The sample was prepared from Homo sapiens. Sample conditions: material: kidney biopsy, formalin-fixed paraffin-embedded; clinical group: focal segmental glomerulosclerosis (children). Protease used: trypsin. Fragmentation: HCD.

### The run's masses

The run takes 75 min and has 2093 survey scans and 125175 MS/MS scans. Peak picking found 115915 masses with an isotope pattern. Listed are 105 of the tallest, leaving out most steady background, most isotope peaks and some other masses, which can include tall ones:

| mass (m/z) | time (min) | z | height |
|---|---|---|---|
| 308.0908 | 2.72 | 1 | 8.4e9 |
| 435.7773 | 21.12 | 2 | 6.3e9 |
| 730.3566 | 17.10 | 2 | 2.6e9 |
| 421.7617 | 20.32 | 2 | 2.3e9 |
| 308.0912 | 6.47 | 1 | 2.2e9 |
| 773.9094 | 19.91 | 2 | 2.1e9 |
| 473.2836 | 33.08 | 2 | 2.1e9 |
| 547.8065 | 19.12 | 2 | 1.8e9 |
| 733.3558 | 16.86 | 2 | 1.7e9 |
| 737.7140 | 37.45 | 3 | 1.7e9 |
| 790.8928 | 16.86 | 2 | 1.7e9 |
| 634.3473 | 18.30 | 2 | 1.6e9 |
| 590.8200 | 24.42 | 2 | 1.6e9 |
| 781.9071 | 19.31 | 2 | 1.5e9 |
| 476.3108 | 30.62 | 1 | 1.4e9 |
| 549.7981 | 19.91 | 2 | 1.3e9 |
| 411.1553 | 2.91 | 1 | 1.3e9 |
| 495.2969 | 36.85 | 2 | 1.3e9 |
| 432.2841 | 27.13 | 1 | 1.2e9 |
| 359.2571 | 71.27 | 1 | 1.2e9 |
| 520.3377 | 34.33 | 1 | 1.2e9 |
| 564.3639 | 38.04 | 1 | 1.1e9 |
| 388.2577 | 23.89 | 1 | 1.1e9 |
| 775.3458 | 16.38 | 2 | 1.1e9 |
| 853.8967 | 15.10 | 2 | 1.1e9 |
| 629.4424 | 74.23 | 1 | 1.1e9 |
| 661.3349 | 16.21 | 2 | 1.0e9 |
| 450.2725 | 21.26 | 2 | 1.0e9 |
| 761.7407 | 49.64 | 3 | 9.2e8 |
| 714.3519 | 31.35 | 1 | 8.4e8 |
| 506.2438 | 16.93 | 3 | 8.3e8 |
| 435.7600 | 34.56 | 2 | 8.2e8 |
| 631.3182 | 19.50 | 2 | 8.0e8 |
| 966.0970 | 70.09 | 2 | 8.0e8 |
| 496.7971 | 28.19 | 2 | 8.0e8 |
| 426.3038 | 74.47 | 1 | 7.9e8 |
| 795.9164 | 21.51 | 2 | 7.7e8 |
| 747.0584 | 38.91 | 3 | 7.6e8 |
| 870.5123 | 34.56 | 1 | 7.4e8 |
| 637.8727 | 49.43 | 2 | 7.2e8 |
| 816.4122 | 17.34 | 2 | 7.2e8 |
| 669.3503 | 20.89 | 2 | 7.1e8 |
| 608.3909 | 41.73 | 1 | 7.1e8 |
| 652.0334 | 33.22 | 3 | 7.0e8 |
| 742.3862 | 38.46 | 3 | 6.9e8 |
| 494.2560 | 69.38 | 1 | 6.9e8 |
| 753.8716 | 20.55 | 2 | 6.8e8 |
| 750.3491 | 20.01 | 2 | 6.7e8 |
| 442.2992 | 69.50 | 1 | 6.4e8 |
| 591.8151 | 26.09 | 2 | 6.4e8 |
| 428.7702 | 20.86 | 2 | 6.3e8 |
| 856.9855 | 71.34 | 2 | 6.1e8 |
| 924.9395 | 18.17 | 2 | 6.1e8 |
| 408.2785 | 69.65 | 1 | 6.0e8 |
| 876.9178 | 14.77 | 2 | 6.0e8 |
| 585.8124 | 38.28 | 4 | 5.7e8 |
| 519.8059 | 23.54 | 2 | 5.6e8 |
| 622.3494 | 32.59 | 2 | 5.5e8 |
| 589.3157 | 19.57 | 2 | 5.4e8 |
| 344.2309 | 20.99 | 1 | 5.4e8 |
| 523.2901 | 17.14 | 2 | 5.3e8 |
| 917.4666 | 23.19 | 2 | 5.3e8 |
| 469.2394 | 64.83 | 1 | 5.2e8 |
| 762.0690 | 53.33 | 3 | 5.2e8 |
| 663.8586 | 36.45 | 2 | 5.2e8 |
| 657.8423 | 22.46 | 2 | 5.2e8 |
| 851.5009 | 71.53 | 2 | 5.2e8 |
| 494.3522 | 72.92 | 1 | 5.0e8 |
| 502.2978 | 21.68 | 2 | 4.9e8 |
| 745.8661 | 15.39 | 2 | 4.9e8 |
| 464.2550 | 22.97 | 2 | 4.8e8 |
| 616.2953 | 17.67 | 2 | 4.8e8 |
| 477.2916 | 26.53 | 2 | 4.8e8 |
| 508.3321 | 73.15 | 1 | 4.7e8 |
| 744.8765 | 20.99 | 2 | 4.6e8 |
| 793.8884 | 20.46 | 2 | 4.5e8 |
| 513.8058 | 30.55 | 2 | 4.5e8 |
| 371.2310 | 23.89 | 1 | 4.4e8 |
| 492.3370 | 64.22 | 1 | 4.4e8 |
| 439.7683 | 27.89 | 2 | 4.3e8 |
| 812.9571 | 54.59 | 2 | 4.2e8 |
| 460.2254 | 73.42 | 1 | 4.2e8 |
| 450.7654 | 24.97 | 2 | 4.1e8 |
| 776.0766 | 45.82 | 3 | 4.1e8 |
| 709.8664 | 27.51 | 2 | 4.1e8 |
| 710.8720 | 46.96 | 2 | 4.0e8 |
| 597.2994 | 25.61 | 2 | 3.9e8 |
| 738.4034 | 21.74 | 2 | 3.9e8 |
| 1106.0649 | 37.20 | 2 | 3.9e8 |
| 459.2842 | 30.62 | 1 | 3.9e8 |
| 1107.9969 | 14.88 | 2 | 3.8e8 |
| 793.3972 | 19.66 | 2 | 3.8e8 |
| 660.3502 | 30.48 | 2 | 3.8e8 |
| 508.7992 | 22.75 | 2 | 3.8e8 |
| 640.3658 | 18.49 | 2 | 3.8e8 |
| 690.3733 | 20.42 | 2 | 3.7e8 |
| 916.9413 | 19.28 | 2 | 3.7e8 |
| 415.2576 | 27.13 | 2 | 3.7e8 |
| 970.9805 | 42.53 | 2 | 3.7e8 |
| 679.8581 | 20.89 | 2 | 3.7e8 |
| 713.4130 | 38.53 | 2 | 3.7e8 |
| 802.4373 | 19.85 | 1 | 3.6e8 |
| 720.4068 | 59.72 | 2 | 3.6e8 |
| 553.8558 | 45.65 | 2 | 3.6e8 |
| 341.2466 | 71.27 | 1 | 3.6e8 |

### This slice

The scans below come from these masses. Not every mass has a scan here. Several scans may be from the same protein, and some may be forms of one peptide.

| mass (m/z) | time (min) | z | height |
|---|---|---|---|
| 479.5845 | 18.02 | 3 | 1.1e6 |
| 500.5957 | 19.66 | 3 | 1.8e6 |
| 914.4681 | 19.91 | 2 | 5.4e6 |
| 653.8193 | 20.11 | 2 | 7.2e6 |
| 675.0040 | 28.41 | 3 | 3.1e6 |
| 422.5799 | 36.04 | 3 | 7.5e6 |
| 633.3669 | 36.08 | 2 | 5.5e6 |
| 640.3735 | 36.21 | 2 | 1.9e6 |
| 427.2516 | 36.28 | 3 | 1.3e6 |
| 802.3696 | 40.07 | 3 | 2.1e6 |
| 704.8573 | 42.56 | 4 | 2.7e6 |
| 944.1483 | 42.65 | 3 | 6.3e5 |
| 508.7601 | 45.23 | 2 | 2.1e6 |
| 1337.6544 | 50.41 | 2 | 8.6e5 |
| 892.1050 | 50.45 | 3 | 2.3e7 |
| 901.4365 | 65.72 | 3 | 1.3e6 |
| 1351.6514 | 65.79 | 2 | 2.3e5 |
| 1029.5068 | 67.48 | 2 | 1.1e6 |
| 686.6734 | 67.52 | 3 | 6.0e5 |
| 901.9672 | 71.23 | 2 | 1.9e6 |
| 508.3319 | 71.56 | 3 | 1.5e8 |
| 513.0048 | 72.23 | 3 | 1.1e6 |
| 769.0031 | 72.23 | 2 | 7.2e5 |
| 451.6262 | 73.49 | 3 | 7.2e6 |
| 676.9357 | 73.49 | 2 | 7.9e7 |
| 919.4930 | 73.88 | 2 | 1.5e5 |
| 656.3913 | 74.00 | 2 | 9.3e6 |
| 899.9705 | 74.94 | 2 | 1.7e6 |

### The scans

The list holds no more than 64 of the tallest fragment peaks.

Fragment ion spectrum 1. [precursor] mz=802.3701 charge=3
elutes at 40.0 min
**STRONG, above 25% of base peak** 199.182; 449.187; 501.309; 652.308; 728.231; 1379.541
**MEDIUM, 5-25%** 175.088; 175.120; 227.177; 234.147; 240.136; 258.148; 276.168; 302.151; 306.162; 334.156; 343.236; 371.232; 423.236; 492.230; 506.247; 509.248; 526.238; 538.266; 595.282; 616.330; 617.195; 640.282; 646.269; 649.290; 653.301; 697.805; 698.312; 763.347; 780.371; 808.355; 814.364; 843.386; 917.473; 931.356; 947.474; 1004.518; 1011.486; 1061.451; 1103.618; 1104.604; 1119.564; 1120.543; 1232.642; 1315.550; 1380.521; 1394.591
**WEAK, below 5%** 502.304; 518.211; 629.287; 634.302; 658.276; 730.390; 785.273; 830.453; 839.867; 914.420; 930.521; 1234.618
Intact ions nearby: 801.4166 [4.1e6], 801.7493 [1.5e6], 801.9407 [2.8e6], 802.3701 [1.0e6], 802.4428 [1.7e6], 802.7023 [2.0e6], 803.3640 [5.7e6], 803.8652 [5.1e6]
Ion assignments:
234.147 y(2)
306.162 a(2)
334.156 b(2)
506.247 y(9)++
526.238 b(8)++
629.287 y(5)
640.282 b(10)++
697.805 b(11)++
698.312 b(11)++ isotope
808.355 b(6)
843.386 y(7)
914.420 y(8)
1011.486 y(9)
1394.591 b(11)
Proposed sequence: FWAHEHWGLDDPADVM(ox)TFSK (90%)
Protein: 4-aminobutyrate aminotransferase, mitochondrial (ABAT, P80404)
Likely co-fragmented peptide: GSLLIDSSTIDPAVSK, 2+, precursor 801.94. Ions: b(3) 258.148, b(4) 371.232, y(6) 616.330, y(11) 1119.564, y(12) 1232.642

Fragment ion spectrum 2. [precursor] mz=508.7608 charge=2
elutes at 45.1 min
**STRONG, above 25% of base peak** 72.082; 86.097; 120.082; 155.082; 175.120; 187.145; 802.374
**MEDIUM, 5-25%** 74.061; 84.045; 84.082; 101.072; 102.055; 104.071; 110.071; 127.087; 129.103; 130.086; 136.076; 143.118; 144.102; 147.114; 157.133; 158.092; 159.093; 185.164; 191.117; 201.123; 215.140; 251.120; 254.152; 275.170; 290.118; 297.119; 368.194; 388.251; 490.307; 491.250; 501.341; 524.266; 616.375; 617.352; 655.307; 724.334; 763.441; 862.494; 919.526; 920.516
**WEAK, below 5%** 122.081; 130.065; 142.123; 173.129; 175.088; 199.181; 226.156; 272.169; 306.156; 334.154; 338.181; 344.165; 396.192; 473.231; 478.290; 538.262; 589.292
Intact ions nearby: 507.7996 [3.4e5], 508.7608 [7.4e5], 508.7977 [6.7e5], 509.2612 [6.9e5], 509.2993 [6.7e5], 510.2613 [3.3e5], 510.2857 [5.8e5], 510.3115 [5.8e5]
Ion assignments:
74.061 a(1)
86.097 Imm-L/I
120.082 Imm-F
136.076 Imm-Y
158.092 y(1)-NH3
159.093 Imm-W
175.120 y(1)
187.145 a(2)
215.140 b(2)
338.181 y(2)
524.266 y(3)
655.307 y(4)
802.374 y(5)
Proposed sequence: TIFMWYR (99%)
Protein: 4-aminobutyrate aminotransferase, mitochondrial (ABAT, P80404)

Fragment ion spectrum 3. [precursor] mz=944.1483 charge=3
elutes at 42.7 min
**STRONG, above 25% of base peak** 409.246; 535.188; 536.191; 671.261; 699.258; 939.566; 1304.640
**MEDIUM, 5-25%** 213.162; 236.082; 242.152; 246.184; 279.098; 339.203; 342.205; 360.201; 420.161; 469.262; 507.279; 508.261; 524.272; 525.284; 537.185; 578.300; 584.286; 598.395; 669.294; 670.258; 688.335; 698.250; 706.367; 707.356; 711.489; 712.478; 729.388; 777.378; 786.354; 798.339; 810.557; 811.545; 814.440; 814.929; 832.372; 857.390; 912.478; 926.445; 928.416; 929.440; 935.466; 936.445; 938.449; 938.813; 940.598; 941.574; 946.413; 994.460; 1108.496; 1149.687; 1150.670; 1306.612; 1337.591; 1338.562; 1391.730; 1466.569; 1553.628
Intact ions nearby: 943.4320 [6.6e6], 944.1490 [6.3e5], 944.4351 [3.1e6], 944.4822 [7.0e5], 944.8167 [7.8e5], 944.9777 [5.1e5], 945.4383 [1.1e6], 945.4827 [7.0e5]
Ion assignments:
469.262 y(3)
584.286 y(4)
598.395 b(6)
669.294 y(12)++
711.489 b(7)
786.354 y(6)
810.557 b(8)
857.390 y(7)
938.449 parent-NH3+++
946.413 y(17)++
994.460 y(8)
1108.496 y(9)
1337.591 y(12)
1466.569 y(13)
1553.628 y(14)
Proposed sequence: K(me2)TVAGIIVEPIQSEGGDNHASDDFFR (35%)
Protein: 4-aminobutyrate aminotransferase, mitochondrial (ABAT, P80404), if the peptide is right

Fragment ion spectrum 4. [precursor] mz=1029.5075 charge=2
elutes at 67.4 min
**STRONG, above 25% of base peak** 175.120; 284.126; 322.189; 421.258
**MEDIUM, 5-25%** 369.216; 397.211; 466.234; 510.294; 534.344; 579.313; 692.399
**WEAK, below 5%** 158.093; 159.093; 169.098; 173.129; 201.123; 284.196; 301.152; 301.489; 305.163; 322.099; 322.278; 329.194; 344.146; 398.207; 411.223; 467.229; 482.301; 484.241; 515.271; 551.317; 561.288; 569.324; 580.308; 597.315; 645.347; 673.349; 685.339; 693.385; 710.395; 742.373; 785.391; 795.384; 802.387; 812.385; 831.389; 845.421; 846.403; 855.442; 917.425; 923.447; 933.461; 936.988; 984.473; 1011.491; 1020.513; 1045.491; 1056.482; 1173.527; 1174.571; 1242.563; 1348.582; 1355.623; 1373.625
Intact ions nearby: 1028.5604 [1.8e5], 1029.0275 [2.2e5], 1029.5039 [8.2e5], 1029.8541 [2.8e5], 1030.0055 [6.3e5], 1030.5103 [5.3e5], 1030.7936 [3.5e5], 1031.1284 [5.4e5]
Ion assignments:
158.093 y(1)-NH3
169.098 int. PA
173.129 a(2)
175.120 y(1)
201.123 b(2)
284.126 int. PAD
305.163 y(2)-NH3
322.189 y(2)
369.216 b(4)
397.211 int. LPAD
421.258 y(3)
466.234 b(5)-H2O
484.241 b(5)
510.294 int. PADIL
534.344 y(4)
579.313 b(6)-H2O
597.315 b(6)
685.339 y(5)
692.399 b(7)-H2O
1056.482 y(8)
1348.582 y(10)
Proposed sequence: SLPADILYEDQQC(triox)LVFR (90%)
Protein: Adenosine 5'-monophosphoramidase HINT2 (HINT2, Q9BX68)

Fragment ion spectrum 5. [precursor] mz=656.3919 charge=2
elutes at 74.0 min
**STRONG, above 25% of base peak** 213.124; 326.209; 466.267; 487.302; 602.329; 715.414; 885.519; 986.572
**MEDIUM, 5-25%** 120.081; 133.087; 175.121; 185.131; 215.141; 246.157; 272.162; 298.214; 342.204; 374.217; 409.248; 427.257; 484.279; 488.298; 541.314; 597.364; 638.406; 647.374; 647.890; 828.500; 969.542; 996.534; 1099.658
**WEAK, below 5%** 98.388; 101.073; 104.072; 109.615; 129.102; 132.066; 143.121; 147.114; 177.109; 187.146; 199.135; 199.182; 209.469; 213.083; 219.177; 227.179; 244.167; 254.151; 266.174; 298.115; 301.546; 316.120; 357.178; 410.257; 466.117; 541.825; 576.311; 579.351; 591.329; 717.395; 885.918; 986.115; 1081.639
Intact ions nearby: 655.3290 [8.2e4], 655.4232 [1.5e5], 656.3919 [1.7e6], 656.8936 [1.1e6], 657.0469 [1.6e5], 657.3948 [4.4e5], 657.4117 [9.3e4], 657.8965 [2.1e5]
Ion assignments:
101.073 Imm-Q
175.121 y(1)
185.131 a(2)
187.146 int. LT-CO
199.182 int. LL-CO
213.124 b(2)
215.141 int. LT
227.179 int. LL
246.157 y(2)
254.151 int. LTG-H2O
272.162 int. LTG
298.214 a(3)
326.209 b(3)
342.204 int. LLD
357.178 int. DLQ
374.217 y(3)
409.248 b(4)-H2O
427.257 b(4)
466.267 b(5)-H2O
484.279 b(5)
487.302 y(4)
579.351 b(6)-H2O
597.364 b(6)
602.329 y(5)
715.414 y(6)
828.500 y(7)
885.519 y(8)
969.542 y(9)-NH3
986.572 y(9)
1081.639 y(10)-H2O
1099.658 y(10)
Proposed sequence: (fo)-ALLTGLLDLQAR (90%)
Protein: 4-aminobutyrate aminotransferase, mitochondrial (ABAT, P80404)

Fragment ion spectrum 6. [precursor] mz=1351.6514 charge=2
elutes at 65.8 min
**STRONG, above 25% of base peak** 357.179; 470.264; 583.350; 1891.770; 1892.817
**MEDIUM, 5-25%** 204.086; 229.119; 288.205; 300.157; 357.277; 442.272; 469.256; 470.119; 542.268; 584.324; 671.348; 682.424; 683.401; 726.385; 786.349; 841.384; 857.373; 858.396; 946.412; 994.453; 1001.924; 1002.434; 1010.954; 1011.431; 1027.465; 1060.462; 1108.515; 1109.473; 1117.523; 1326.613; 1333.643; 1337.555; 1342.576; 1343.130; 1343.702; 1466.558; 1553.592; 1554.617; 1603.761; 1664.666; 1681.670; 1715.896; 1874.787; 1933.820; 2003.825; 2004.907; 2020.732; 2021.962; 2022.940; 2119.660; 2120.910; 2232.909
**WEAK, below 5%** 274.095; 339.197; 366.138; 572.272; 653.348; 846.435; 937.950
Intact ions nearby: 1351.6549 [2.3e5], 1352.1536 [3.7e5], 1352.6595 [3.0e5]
Ion assignments:
229.119 b(2)
300.157 b(3)
357.179 b(4)
442.272 a(5)
469.256 y(3)
470.264 b(5)
583.350 b(6)
682.424 b(7)
786.349 y(6)
857.373 y(7)
946.412 y(17)++
994.453 y(8)
1001.924 y(18)-H2O++
1002.434 y(18)-NH3++
1010.954 y(18)++
1060.462 y(19)++
1108.515 b(22)-H2O++
1117.523 b(22)++
1337.555 y(12)
1343.130 parent-NH3++
1664.666 y(15)-NH3
1681.670 y(15)
1874.787 y(17)-NH3
2003.825 y(18)-NH3
Proposed sequence: (fo)-TVAGIIVEPIQSEGGDNHASDDFFR (90%)
Protein: 4-aminobutyrate aminotransferase, mitochondrial (ABAT, P80404)

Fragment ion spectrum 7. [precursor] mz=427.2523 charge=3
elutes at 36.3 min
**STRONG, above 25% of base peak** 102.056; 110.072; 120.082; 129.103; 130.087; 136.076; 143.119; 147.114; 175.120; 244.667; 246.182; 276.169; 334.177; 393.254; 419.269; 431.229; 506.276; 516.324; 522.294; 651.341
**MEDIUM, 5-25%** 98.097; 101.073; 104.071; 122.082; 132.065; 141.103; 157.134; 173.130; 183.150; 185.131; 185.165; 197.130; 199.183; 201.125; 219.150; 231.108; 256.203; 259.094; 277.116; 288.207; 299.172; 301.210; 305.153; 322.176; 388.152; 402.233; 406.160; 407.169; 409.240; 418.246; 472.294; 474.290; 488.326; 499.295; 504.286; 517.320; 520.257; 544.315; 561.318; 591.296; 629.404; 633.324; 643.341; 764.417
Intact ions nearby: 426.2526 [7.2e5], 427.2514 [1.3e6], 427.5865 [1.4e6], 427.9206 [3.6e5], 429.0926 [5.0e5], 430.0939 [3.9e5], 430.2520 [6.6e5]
Ion assignments:
102.056 Imm-E
120.082 Imm-F
129.103 y(1)-H2O
130.087 y(1)-NH3
136.076 Imm-Y
147.114 y(1)
197.130 y(3)++
246.182 y(2)
256.203 b(2)
393.254 y(3)
419.269 b(3)
488.326 a(4)
499.295 b(4)-NH3
504.286 y(4)-H2O
516.324 b(4)
522.294 y(4)
629.404 b(5)
633.324 y(5)-H2O
651.341 y(5)
764.417 y(6)
Proposed sequence: LK(me)YPLEEFVK (85%)
Protein: 4-aminobutyrate aminotransferase, mitochondrial (ABAT, P80404)

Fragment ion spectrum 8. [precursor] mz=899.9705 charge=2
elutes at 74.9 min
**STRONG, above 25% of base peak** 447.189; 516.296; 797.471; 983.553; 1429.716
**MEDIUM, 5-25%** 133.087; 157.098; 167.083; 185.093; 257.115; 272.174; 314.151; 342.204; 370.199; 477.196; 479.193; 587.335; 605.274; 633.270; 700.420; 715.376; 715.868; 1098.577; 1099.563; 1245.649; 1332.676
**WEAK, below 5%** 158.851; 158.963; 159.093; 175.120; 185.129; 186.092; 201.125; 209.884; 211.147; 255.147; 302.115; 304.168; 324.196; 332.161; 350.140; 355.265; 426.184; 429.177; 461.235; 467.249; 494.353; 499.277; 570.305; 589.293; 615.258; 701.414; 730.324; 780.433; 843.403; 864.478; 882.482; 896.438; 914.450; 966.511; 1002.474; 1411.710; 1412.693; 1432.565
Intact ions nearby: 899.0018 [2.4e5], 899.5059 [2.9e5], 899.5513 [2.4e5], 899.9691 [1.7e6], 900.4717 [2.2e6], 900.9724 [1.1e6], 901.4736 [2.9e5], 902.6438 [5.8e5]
Ion assignments:
157.098 int. PS-CO
159.093 Imm-W
167.083 int. PS-H2O
175.120 y(1)
185.093 int. PS
185.129 int. IA
211.147 int. IP
255.147 y(2)-NH3
257.115 b(2)
272.174 y(2)
302.115 int. DW
314.151 int. PSF-H2O
332.161 int. PSF
342.204 a(3)
370.199 b(3)
447.189 int. PSFD
467.249 b(4)
516.296 y(4)
570.305 y(5)-NH3
587.335 y(5)
633.270 int. PSFDW
700.420 y(6)
715.376 y(12)++
730.324 int. PSFDWP
797.471 y(7)
983.553 y(8)
1098.577 y(9)
1245.649 y(10)
1332.676 y(11)
1411.710 y(12)-H2O
1412.693 y(12)-NH3
Proposed sequence: (fo)-IDIPSFDWPIAPFPR (85%)
Protein: 4-aminobutyrate aminotransferase, mitochondrial (ABAT, P80404)

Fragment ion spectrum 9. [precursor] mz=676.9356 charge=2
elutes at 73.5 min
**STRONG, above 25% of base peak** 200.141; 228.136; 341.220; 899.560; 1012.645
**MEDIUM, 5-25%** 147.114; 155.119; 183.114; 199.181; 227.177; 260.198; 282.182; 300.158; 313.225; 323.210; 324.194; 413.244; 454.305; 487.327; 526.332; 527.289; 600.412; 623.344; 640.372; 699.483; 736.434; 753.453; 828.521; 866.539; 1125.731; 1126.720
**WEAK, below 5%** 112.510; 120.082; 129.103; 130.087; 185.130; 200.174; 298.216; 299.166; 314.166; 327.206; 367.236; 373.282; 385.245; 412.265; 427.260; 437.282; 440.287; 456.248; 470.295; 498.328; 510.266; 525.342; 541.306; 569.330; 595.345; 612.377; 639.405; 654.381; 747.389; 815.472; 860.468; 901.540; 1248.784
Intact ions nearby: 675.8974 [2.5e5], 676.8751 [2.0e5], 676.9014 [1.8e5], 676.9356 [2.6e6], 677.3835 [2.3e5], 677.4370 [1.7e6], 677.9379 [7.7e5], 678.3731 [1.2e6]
Ion assignments:
129.103 y(1)-H2O
130.087 y(1)-NH3
147.114 y(1)
185.130 int. LA
199.181 int. LL-CO
200.141 a(2)
227.177 int. LL
228.136 b(2)
260.198 y(2)
298.216 int. LLA
300.158 int. AEV
313.225 a(3)
323.210 b(3)-H2O
324.194 b(3)-NH3
327.206 int. VIN
341.220 b(3)
373.282 y(3)
413.244 int. LAEV
427.260 int. LLAE
437.282 b(4)-NH3
440.287 int. VINI
454.305 b(4)
456.248 int. EVIN
470.295 y(4)-NH3
487.327 y(4)
525.342 b(5)
600.412 y(5)
654.381 b(6)
699.483 y(6)
736.434 b(7)-NH3
753.453 b(7)
828.521 y(7)
866.539 b(8)
899.560 y(8)
1012.645 y(9)
1125.731 y(10)
Proposed sequence: NLLLAEVINIIK (99%)
Protein: 4-aminobutyrate aminotransferase, mitochondrial (ABAT, P80404)

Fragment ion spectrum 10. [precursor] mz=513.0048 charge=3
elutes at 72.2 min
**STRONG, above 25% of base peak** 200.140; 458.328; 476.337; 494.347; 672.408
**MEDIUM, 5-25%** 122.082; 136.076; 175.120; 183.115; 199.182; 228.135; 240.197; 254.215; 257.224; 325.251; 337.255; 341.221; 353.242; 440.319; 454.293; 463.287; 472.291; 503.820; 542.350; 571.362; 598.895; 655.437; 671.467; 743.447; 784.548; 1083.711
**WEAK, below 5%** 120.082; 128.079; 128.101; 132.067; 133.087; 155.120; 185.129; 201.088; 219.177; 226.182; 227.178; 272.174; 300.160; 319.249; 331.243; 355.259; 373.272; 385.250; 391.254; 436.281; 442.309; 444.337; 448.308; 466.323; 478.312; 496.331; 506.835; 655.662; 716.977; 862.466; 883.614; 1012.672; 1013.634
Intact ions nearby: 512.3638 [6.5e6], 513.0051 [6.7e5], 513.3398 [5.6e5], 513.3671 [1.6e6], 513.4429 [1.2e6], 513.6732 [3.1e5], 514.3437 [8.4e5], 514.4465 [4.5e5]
Relative to scan 9, this peptide measures about 184.14 Da heavier. Recurring here: that scan's b(2) and b(3). Moved by the same mass: scan 9's y(1) to 331.243 (y(2) here), y(2) to 444.337 (y(3) here), y(4) to 671.467 (y(5) here), y(5) to 784.548 (y(6) here), y(6) to 883.614 (y(7) here).
Ion assignments:
175.120 y(1)
200.140 a(2)
228.135 b(2)
300.160 int. AEV
331.243 y(2)
341.221 b(3)
442.309 y(7)++
444.337 y(3)
506.835 y(8)++
542.350 y(9)++
598.895 y(10)++
655.437 y(11)++
671.467 y(5)
784.548 y(6)
883.614 y(7)
1012.672 y(8)
1083.711 y(9)
Proposed sequence: NLLLAEVINIIK(me2)R (90%)
Protein: 4-aminobutyrate aminotransferase, mitochondrial (ABAT, P80404)

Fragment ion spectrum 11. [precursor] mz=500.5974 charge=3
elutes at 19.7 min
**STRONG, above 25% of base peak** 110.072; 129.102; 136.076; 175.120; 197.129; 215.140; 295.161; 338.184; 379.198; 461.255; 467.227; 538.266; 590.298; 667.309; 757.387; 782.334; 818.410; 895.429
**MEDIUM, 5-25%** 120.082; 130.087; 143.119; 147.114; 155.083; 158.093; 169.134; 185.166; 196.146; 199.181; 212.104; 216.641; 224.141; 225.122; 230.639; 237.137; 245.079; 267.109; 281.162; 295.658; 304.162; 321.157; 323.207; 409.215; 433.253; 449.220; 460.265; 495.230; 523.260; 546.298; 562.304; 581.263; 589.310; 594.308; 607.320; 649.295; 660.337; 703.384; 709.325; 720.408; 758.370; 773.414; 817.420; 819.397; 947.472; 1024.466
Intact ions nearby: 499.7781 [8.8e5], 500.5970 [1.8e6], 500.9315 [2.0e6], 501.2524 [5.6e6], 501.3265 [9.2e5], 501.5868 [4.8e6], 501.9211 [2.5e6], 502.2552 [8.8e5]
Ion assignments: none made
Proposed sequence: unidentified

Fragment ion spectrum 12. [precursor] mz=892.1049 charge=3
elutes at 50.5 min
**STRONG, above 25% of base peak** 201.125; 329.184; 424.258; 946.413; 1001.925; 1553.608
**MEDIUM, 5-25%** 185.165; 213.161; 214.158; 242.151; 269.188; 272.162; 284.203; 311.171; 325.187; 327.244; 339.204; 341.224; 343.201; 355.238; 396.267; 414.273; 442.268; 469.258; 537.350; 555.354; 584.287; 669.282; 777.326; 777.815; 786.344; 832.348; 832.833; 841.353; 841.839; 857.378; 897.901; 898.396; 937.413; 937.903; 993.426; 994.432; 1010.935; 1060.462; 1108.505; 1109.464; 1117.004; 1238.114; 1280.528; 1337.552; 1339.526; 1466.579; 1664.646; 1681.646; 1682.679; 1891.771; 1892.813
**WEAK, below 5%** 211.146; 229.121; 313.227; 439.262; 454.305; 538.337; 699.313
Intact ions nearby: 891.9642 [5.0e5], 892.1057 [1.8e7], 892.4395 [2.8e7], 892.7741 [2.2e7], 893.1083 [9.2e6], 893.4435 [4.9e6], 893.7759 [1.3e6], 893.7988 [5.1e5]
Compared with scan 6, the neutral mass is about 28.00 Da lighter. The peaks in common include scan 6's y(3), y(6), y(7), y(8), y(12), y(17)++, y(18)++ and y(19)++. Shifted by that mass: that scan's b(2) to 201.125, b(3) to 272.162, b(4) to 329.184, b(5) to 442.268, b(6) to 555.354.
Ion assignments:
185.165 int. IV-CO
201.125 b(2)
211.146 int. PI
213.161 int. IV
214.158 int. IQ-CO
229.121 int. VE
242.151 int. IQ
272.162 b(3)
311.171 b(4)-H2O
329.184 b(4)
339.204 int. PIQ
355.238 int. AGII
414.273 a(5)
424.258 b(5)-H2O
442.268 b(5)
469.258 y(3)
537.350 b(6)-H2O
555.354 b(6)
584.287 y(4)
669.282 y(12)++
699.313 y(5)
777.326 y(14)++
786.344 y(6)
832.348 y(15)-H2O++
832.833 y(15)-NH3++
841.353 y(15)++
857.378 y(7)
897.901 y(16)++
898.396 y(16)++ isotope
937.413 y(17)-H2O++
937.903 y(17)-NH3++
946.413 y(17)++
994.432 y(8)
1001.925 y(18)-H2O++
1010.935 y(18)++
1060.462 y(19)++
1108.505 y(20)-NH3++
1117.004 y(20)++
1280.528 y(11)
1337.552 y(12)
1466.579 y(13)
1553.608 y(14)
1664.646 y(15)-NH3
Proposed sequence: TVAGIIVEPIQSEGGDNHASDDFFR (99%)
Protein: 4-aminobutyrate aminotransferase, mitochondrial (ABAT, P80404)

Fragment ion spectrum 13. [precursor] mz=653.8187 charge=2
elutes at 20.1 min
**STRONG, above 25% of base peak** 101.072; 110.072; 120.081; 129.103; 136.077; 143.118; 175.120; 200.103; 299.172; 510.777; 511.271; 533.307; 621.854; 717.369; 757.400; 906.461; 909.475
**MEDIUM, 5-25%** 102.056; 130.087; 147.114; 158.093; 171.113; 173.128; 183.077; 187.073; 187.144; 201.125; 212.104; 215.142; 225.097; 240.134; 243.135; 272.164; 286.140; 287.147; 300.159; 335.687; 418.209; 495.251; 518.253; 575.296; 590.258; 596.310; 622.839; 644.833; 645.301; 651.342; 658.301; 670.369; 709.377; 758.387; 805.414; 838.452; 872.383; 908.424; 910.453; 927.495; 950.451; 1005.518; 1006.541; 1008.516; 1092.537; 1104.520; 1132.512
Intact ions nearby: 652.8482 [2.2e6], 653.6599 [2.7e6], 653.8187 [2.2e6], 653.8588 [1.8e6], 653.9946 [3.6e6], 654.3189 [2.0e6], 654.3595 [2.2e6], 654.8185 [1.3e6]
Ion assignments:
102.056 Imm-E
120.081 Imm-F
136.077 Imm-Y
158.093 y(1)-NH3
175.120 y(1)
418.209 y(3)-NH3
510.777 y(8)++
575.296 y(9)++
590.258 b(4)
645.301 parent-NH3++
717.369 y(6)
872.383 b(7)
1104.520 a(9)
1132.512 b(9)
Proposed sequence: (fo)-EEFRPNAPYR (70%)
Protein: 4-aminobutyrate aminotransferase, mitochondrial (ABAT, P80404), if the peptide is right

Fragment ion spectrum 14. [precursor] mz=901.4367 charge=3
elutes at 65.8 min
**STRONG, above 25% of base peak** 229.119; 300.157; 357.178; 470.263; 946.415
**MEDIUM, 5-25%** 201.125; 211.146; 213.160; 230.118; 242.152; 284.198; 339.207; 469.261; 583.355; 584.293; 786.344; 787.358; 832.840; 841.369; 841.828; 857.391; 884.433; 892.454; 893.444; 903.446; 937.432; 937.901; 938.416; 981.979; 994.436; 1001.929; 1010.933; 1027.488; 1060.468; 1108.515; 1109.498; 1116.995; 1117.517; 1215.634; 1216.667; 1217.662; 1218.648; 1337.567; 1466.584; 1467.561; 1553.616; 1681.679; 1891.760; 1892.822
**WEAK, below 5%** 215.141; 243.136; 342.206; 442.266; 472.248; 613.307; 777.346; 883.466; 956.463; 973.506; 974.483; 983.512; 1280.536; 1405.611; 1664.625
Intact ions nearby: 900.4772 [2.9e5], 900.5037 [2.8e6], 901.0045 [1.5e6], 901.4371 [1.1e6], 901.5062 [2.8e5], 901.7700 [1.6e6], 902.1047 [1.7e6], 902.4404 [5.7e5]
Same neutral mass as scan 6, at another charge and at about the same time. Shared peaks include that scan's y(6), y(7), y(8), y(12), y(15), y(17)++, y(18)++ and y(19)++.
Ion assignments:
201.125 a(2)
211.146 int. PI
213.160 int. IV
229.119 b(2)
242.152 int. IQ
284.198 int. GII
300.157 b(3)
342.206 int. IVE
357.178 b(4)
442.266 a(5)
469.261 y(3)
470.263 b(5)
583.355 b(6)
584.293 y(4)
786.344 y(6)
832.840 y(15)-NH3++
857.391 y(7)
937.901 y(17)-NH3++
946.415 y(17)++
994.436 y(8)
1001.929 y(18)-H2O++
1010.933 y(18)++
1060.468 y(19)++
1108.515 b(22)-H2O++
1116.995 y(20)++
1117.517 b(22)++
1280.536 y(11)
1337.567 y(12)
1466.584 y(13)
1553.616 y(14)
1664.625 y(15)-NH3
1681.679 y(15)
Proposed sequence: (fo)-TVAGIIVEPIQSEGGDNHASDDFFR (90%)
Protein: 4-aminobutyrate aminotransferase, mitochondrial (ABAT, P80404)

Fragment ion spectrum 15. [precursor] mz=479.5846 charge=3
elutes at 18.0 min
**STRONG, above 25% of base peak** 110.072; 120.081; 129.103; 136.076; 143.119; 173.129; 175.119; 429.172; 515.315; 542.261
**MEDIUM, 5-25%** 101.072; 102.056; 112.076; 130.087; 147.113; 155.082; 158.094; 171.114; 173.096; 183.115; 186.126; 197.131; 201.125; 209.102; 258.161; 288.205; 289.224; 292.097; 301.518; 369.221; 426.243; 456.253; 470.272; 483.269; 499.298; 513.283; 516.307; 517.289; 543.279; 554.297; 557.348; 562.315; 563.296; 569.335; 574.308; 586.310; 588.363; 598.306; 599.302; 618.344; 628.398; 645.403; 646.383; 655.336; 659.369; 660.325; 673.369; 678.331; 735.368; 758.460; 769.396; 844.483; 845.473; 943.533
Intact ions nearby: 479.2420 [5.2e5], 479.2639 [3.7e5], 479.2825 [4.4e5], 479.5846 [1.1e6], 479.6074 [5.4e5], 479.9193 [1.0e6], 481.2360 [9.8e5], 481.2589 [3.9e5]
Ion assignments:
102.056 Imm-E
110.072 Imm-H
129.103 y(1)-H2O
130.087 y(1)-NH3
147.113 y(1)
186.126 y(2)-H2O
429.172 b(3)
483.269 y(5)
542.261 b(4)
554.297 y(6)
655.336 b(5)
769.396 b(6)
Proposed sequence: (fo)-REDLLNNAAHAGK (75%)
Protein: 4-aminobutyrate aminotransferase, mitochondrial (ABAT, P80404), if the peptide is right

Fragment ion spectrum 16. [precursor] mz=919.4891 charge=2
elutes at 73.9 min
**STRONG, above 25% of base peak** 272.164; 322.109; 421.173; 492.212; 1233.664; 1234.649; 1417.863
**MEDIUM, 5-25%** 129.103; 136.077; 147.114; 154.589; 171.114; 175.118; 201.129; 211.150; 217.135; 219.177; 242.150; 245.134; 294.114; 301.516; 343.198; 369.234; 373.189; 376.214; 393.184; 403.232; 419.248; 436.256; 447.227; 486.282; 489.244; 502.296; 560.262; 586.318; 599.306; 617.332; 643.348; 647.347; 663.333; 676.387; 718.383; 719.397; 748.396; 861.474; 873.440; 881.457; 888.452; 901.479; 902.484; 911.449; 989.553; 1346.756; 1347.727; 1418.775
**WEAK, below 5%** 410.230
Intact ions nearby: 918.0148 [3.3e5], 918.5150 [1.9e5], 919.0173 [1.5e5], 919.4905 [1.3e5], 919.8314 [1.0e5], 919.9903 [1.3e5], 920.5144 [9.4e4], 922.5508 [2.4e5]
Ion assignments:
171.114 int. VA
175.118 y(1)
242.150 int. QL
294.114 a(3)
322.109 b(3)
343.198 int. QLT
373.189 int. PFQ
403.232 y(3)
421.173 b(4)
492.212 b(5)
617.332 y(10)++
647.347 y(5)
748.396 y(6)
861.474 y(7)
989.553 y(8)
1233.664 y(10)
1346.756 y(11)
Proposed sequence: C(triox)VAVALPFQLTPFLDR (85%)
Protein: HEAT repeat-containing protein 5B (HEATR5B, Q9P2D3)

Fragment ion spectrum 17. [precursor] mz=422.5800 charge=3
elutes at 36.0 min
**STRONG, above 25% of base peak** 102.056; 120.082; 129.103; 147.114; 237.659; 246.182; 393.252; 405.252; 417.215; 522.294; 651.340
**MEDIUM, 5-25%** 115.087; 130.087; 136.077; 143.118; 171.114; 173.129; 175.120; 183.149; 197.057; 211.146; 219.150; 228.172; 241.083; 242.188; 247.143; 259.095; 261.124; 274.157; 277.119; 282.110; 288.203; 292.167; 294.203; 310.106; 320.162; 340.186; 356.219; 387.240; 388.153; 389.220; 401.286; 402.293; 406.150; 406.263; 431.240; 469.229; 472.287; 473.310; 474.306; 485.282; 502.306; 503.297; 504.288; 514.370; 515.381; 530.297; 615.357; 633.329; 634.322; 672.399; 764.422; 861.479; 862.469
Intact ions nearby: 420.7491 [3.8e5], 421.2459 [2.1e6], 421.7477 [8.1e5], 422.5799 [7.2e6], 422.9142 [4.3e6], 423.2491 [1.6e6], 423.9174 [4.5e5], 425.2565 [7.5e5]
Relative to scan 7, the neutral mass is about 14.02 Da lighter. Shared peaks include that scan's y(1), y(2), y(3), y(4), y(5) and y(6). Moved by the same mass: that scan's b(2) to 242.188, b(3) to 405.252, b(4) to 502.306.
Ion assignments:
102.056 Imm-E
120.082 Imm-F
129.103 y(1)-H2O
130.087 y(1)-NH3
136.077 Imm-Y
147.114 y(1)
183.149 int. PL-CO
211.146 int. PL
228.172 y(2)-H2O
241.083 int. EE-H2O
242.188 b(2)
246.182 y(2)
259.095 int. EE
261.124 int. YP
277.119 int. EF
292.167 int. KY
340.186 int. PLE
387.240 b(3)-H2O
389.220 int. KYP
393.252 y(3)
405.252 b(3)
431.240 y(7)++
469.229 int. PLEE
485.282 b(4)-NH3
502.306 b(4)
504.288 y(4)-H2O
522.294 y(4)
633.329 y(5)-H2O
651.340 y(5)
764.422 y(6)
861.479 y(7)
Proposed sequence: LKYPLEEFVK (99%)
Protein: 4-aminobutyrate aminotransferase, mitochondrial (ABAT, P80404)

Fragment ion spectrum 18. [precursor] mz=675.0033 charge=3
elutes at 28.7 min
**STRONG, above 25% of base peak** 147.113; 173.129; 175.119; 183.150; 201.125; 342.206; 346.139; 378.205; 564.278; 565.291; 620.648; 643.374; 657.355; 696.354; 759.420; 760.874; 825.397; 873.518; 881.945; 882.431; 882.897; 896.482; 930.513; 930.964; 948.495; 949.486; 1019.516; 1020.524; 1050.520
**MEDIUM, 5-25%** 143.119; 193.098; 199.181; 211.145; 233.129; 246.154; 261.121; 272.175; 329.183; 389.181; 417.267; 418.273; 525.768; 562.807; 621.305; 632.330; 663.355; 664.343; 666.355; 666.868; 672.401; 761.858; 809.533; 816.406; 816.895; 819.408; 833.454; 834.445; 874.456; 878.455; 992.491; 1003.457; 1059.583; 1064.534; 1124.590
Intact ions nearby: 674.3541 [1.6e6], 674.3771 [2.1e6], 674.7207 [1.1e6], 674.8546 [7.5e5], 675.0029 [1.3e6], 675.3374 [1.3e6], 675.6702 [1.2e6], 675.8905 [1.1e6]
Ion assignments:
175.119 y(1)
233.129 a(2)
246.154 y(2)
261.121 b(2)
564.278 y(9)-H2O++
620.648 y(15)+++
696.354 b(11)++
760.874 y(12)++
825.397 y(13)++
881.945 y(14)++
1003.457 y(8)
1020.524 b(8)
Proposed sequence: YPLEEFVK(me)ENQQEEAR (35%)
Protein: 4-aminobutyrate aminotransferase, mitochondrial (ABAT, P80404), if the peptide is right

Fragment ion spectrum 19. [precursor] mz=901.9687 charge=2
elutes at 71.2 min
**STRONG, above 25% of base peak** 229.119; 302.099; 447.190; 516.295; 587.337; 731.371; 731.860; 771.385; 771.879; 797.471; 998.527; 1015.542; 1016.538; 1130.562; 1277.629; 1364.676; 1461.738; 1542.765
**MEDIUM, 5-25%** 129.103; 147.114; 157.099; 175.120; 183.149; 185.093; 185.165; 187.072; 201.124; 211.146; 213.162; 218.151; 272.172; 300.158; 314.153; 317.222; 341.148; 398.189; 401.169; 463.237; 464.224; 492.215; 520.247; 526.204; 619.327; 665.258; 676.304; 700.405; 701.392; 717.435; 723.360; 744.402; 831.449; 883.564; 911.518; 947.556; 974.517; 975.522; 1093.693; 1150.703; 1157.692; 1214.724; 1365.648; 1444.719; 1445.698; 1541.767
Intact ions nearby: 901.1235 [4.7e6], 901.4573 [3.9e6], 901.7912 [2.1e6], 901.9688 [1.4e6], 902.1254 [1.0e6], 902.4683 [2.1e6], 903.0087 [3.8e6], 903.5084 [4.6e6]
Against scan 8, this peptide measures about 4.00 Da heavier. The peaks in common include that scan's y(1), y(2), y(4), y(5), y(6) and y(7).
Ion assignments:
175.120 y(1)
201.124 a(2)
229.119 b(2)
272.172 y(2)
447.190 int. PSFD
516.295 y(4)
587.337 y(5)
665.258 int. PSFDW(diox)
700.405 y(6)
731.371 y(12)++
797.471 y(7)
998.527 y(8)-NH3
1015.542 y(8)
1130.562 y(9)
1277.629 y(10)
1364.676 y(11)
1444.719 y(12)-NH3
1461.738 y(12)
Proposed sequence: IDIPSFDW(diox)PIAPFPR (90%)
Protein: 4-aminobutyrate aminotransferase, mitochondrial (ABAT, P80404)

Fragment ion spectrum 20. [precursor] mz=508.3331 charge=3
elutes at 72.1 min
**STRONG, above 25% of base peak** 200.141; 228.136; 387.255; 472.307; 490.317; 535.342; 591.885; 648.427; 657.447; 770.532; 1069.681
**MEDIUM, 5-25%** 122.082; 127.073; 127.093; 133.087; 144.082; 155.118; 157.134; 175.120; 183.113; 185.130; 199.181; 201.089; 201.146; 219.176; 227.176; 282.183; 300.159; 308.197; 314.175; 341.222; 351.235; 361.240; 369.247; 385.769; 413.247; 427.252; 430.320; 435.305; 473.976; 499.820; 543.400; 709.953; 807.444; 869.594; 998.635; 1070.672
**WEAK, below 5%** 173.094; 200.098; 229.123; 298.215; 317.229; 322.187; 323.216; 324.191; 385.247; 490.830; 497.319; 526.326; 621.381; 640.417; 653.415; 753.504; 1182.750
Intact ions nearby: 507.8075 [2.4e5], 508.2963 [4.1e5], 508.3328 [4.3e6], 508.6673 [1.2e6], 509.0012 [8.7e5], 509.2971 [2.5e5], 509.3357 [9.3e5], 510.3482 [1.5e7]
Compared with scan 10, this peptide measures about 14.02 Da lighter. The peaks in common include scan 10's b(2), b(3) and y(1). Shifted by that mass: that scan's y(2) to 317.229, y(3) to 430.320, y(5) to 657.447, y(6) to 770.532, y(7) to 869.594.
Ion assignments:
157.134 int. LA-CO
173.094 int. AE-CO
175.120 y(1)
185.130 int. LA
199.181 int. LL-CO
200.141 a(2)
201.089 int. AE
201.146 a(2) isotope
227.176 int. LL
228.136 b(2)
298.215 int. LLA
300.159 int. AEV
314.175 int. LAE
317.229 y(2)
324.191 b(3)-NH3
341.222 b(3)
385.769 y(6)++
430.320 y(3)
435.305 y(7)++
499.820 y(8)++
526.326 y(9)-H2O++
535.342 y(9)++
543.400 y(4)
591.885 y(10)++
640.417 y(5)-NH3
648.427 y(11)++
657.447 y(5)
753.504 y(6)-NH3
770.532 y(6)
869.594 y(7)
998.635 y(8)
1069.681 y(9)
1182.750 y(10)
Proposed sequence: NLLLAEVINIIK(me)R (90%)
Protein: 4-aminobutyrate aminotransferase, mitochondrial (ABAT, P80404)

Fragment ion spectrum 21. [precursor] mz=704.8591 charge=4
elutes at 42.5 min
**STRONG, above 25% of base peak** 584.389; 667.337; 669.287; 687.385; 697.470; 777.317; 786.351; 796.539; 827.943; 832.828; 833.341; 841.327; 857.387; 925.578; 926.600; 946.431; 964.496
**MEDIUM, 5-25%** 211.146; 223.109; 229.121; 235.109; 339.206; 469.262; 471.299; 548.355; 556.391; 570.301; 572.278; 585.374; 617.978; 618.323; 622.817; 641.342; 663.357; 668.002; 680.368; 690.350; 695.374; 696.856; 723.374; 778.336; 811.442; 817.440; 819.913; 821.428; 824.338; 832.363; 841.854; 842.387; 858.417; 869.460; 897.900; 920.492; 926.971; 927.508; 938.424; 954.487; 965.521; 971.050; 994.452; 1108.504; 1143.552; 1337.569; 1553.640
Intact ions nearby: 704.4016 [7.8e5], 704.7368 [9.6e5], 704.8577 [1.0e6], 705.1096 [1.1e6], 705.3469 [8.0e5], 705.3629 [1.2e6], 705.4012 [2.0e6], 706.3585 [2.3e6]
Ion assignments:
339.206 int. PIQ
469.262 y(3)
471.299 b(5)
556.391 a(6)
584.389 b(6)
669.287 y(12)++
697.470 b(7)
786.351 y(6)
796.539 b(8)
857.387 y(7)
858.417 y(24)+++
897.900 y(16)++
925.578 b(9)
946.431 y(17)++
994.452 y(8)
1108.504 y(20)-NH3++
1337.569 y(12)
1553.640 y(14)
Proposed sequence: K(me)TVAGIIVEPIQSEGGDNHASDDFFR (35%)
Protein: 4-aminobutyrate aminotransferase, mitochondrial (ABAT, P80404), if the peptide is right

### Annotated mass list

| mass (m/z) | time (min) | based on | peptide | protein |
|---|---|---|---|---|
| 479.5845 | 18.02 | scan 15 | (fo)-REDLLNNAAHAGK (uncertain) | ABAT, if the peptide is right |
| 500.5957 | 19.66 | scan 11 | unlabelled | - |
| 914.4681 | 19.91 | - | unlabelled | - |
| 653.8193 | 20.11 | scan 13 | (fo)-EEFRPNAPYR (uncertain) | ABAT, if the peptide is right |
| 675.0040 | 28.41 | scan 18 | YPLEEFVK(me)ENQQEEAR (only a guess) | ABAT, if the peptide is right |
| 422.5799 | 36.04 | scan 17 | LKYPLEEFVK | ABAT |
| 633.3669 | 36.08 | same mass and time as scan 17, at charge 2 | LKYPLEEFVK | ABAT |
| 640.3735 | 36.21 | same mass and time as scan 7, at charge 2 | LK(me)YPLEEFVK | ABAT |
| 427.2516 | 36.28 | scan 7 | LK(me)YPLEEFVK | ABAT |
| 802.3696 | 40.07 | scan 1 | FWAHEHWGLDDPADVM(ox)TFSK | ABAT |
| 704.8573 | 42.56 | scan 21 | K(me)TVAGIIVEPIQSEGGDNHASDDFFR (only a guess) | ABAT, if the peptide is right |
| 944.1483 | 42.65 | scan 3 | K(me2)TVAGIIVEPIQSEGGDNHASDDFFR (only a guess) | ABAT, if the peptide is right |
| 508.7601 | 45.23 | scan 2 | TIFMWYR | ABAT |
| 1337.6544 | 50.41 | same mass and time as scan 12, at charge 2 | TVAGIIVEPIQSEGGDNHASDDFFR | ABAT |
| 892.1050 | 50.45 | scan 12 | TVAGIIVEPIQSEGGDNHASDDFFR | ABAT |
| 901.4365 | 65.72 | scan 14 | (fo)-TVAGIIVEPIQSEGGDNHASDDFFR | ABAT |
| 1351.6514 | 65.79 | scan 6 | (fo)-TVAGIIVEPIQSEGGDNHASDDFFR | ABAT |
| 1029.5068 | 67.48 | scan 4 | SLPADILYEDQQC(triox)LVFR | HINT2 |
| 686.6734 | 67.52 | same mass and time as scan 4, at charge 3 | SLPADILYEDQQC(triox)LVFR | HINT2 |
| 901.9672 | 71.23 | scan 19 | IDIPSFDW(diox)PIAPFPR | ABAT |
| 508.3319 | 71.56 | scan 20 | NLLLAEVINIIK(me)R | ABAT |
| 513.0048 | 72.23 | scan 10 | NLLLAEVINIIK(me2)R | ABAT |
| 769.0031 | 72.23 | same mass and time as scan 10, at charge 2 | NLLLAEVINIIK(me2)R | ABAT |
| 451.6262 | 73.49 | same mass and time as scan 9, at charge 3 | NLLLAEVINIIK | ABAT |
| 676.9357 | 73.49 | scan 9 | NLLLAEVINIIK | ABAT |
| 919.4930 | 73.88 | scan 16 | C(triox)VAVALPFQLTPFLDR | HEATR5B |
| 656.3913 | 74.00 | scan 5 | (fo)-ALLTGLLDLQAR | ABAT |
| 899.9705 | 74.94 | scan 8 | (fo)-IDIPSFDWPIAPFPR | ABAT |

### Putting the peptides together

- Scans 1, 2, 5, 6, 7, 8, 9, 10, 12, 14, 17, 19 and 20: 8 peptides of 4-aminobutyrate aminotransferase, mitochondrial (ABAT, P80404). These scans cover residues 174-180, 236-260, 286-310, 338-357, 389-401 and 414-425 of its 500 residues. Scans 3, 13, 15, 18 and 21 may belong here too.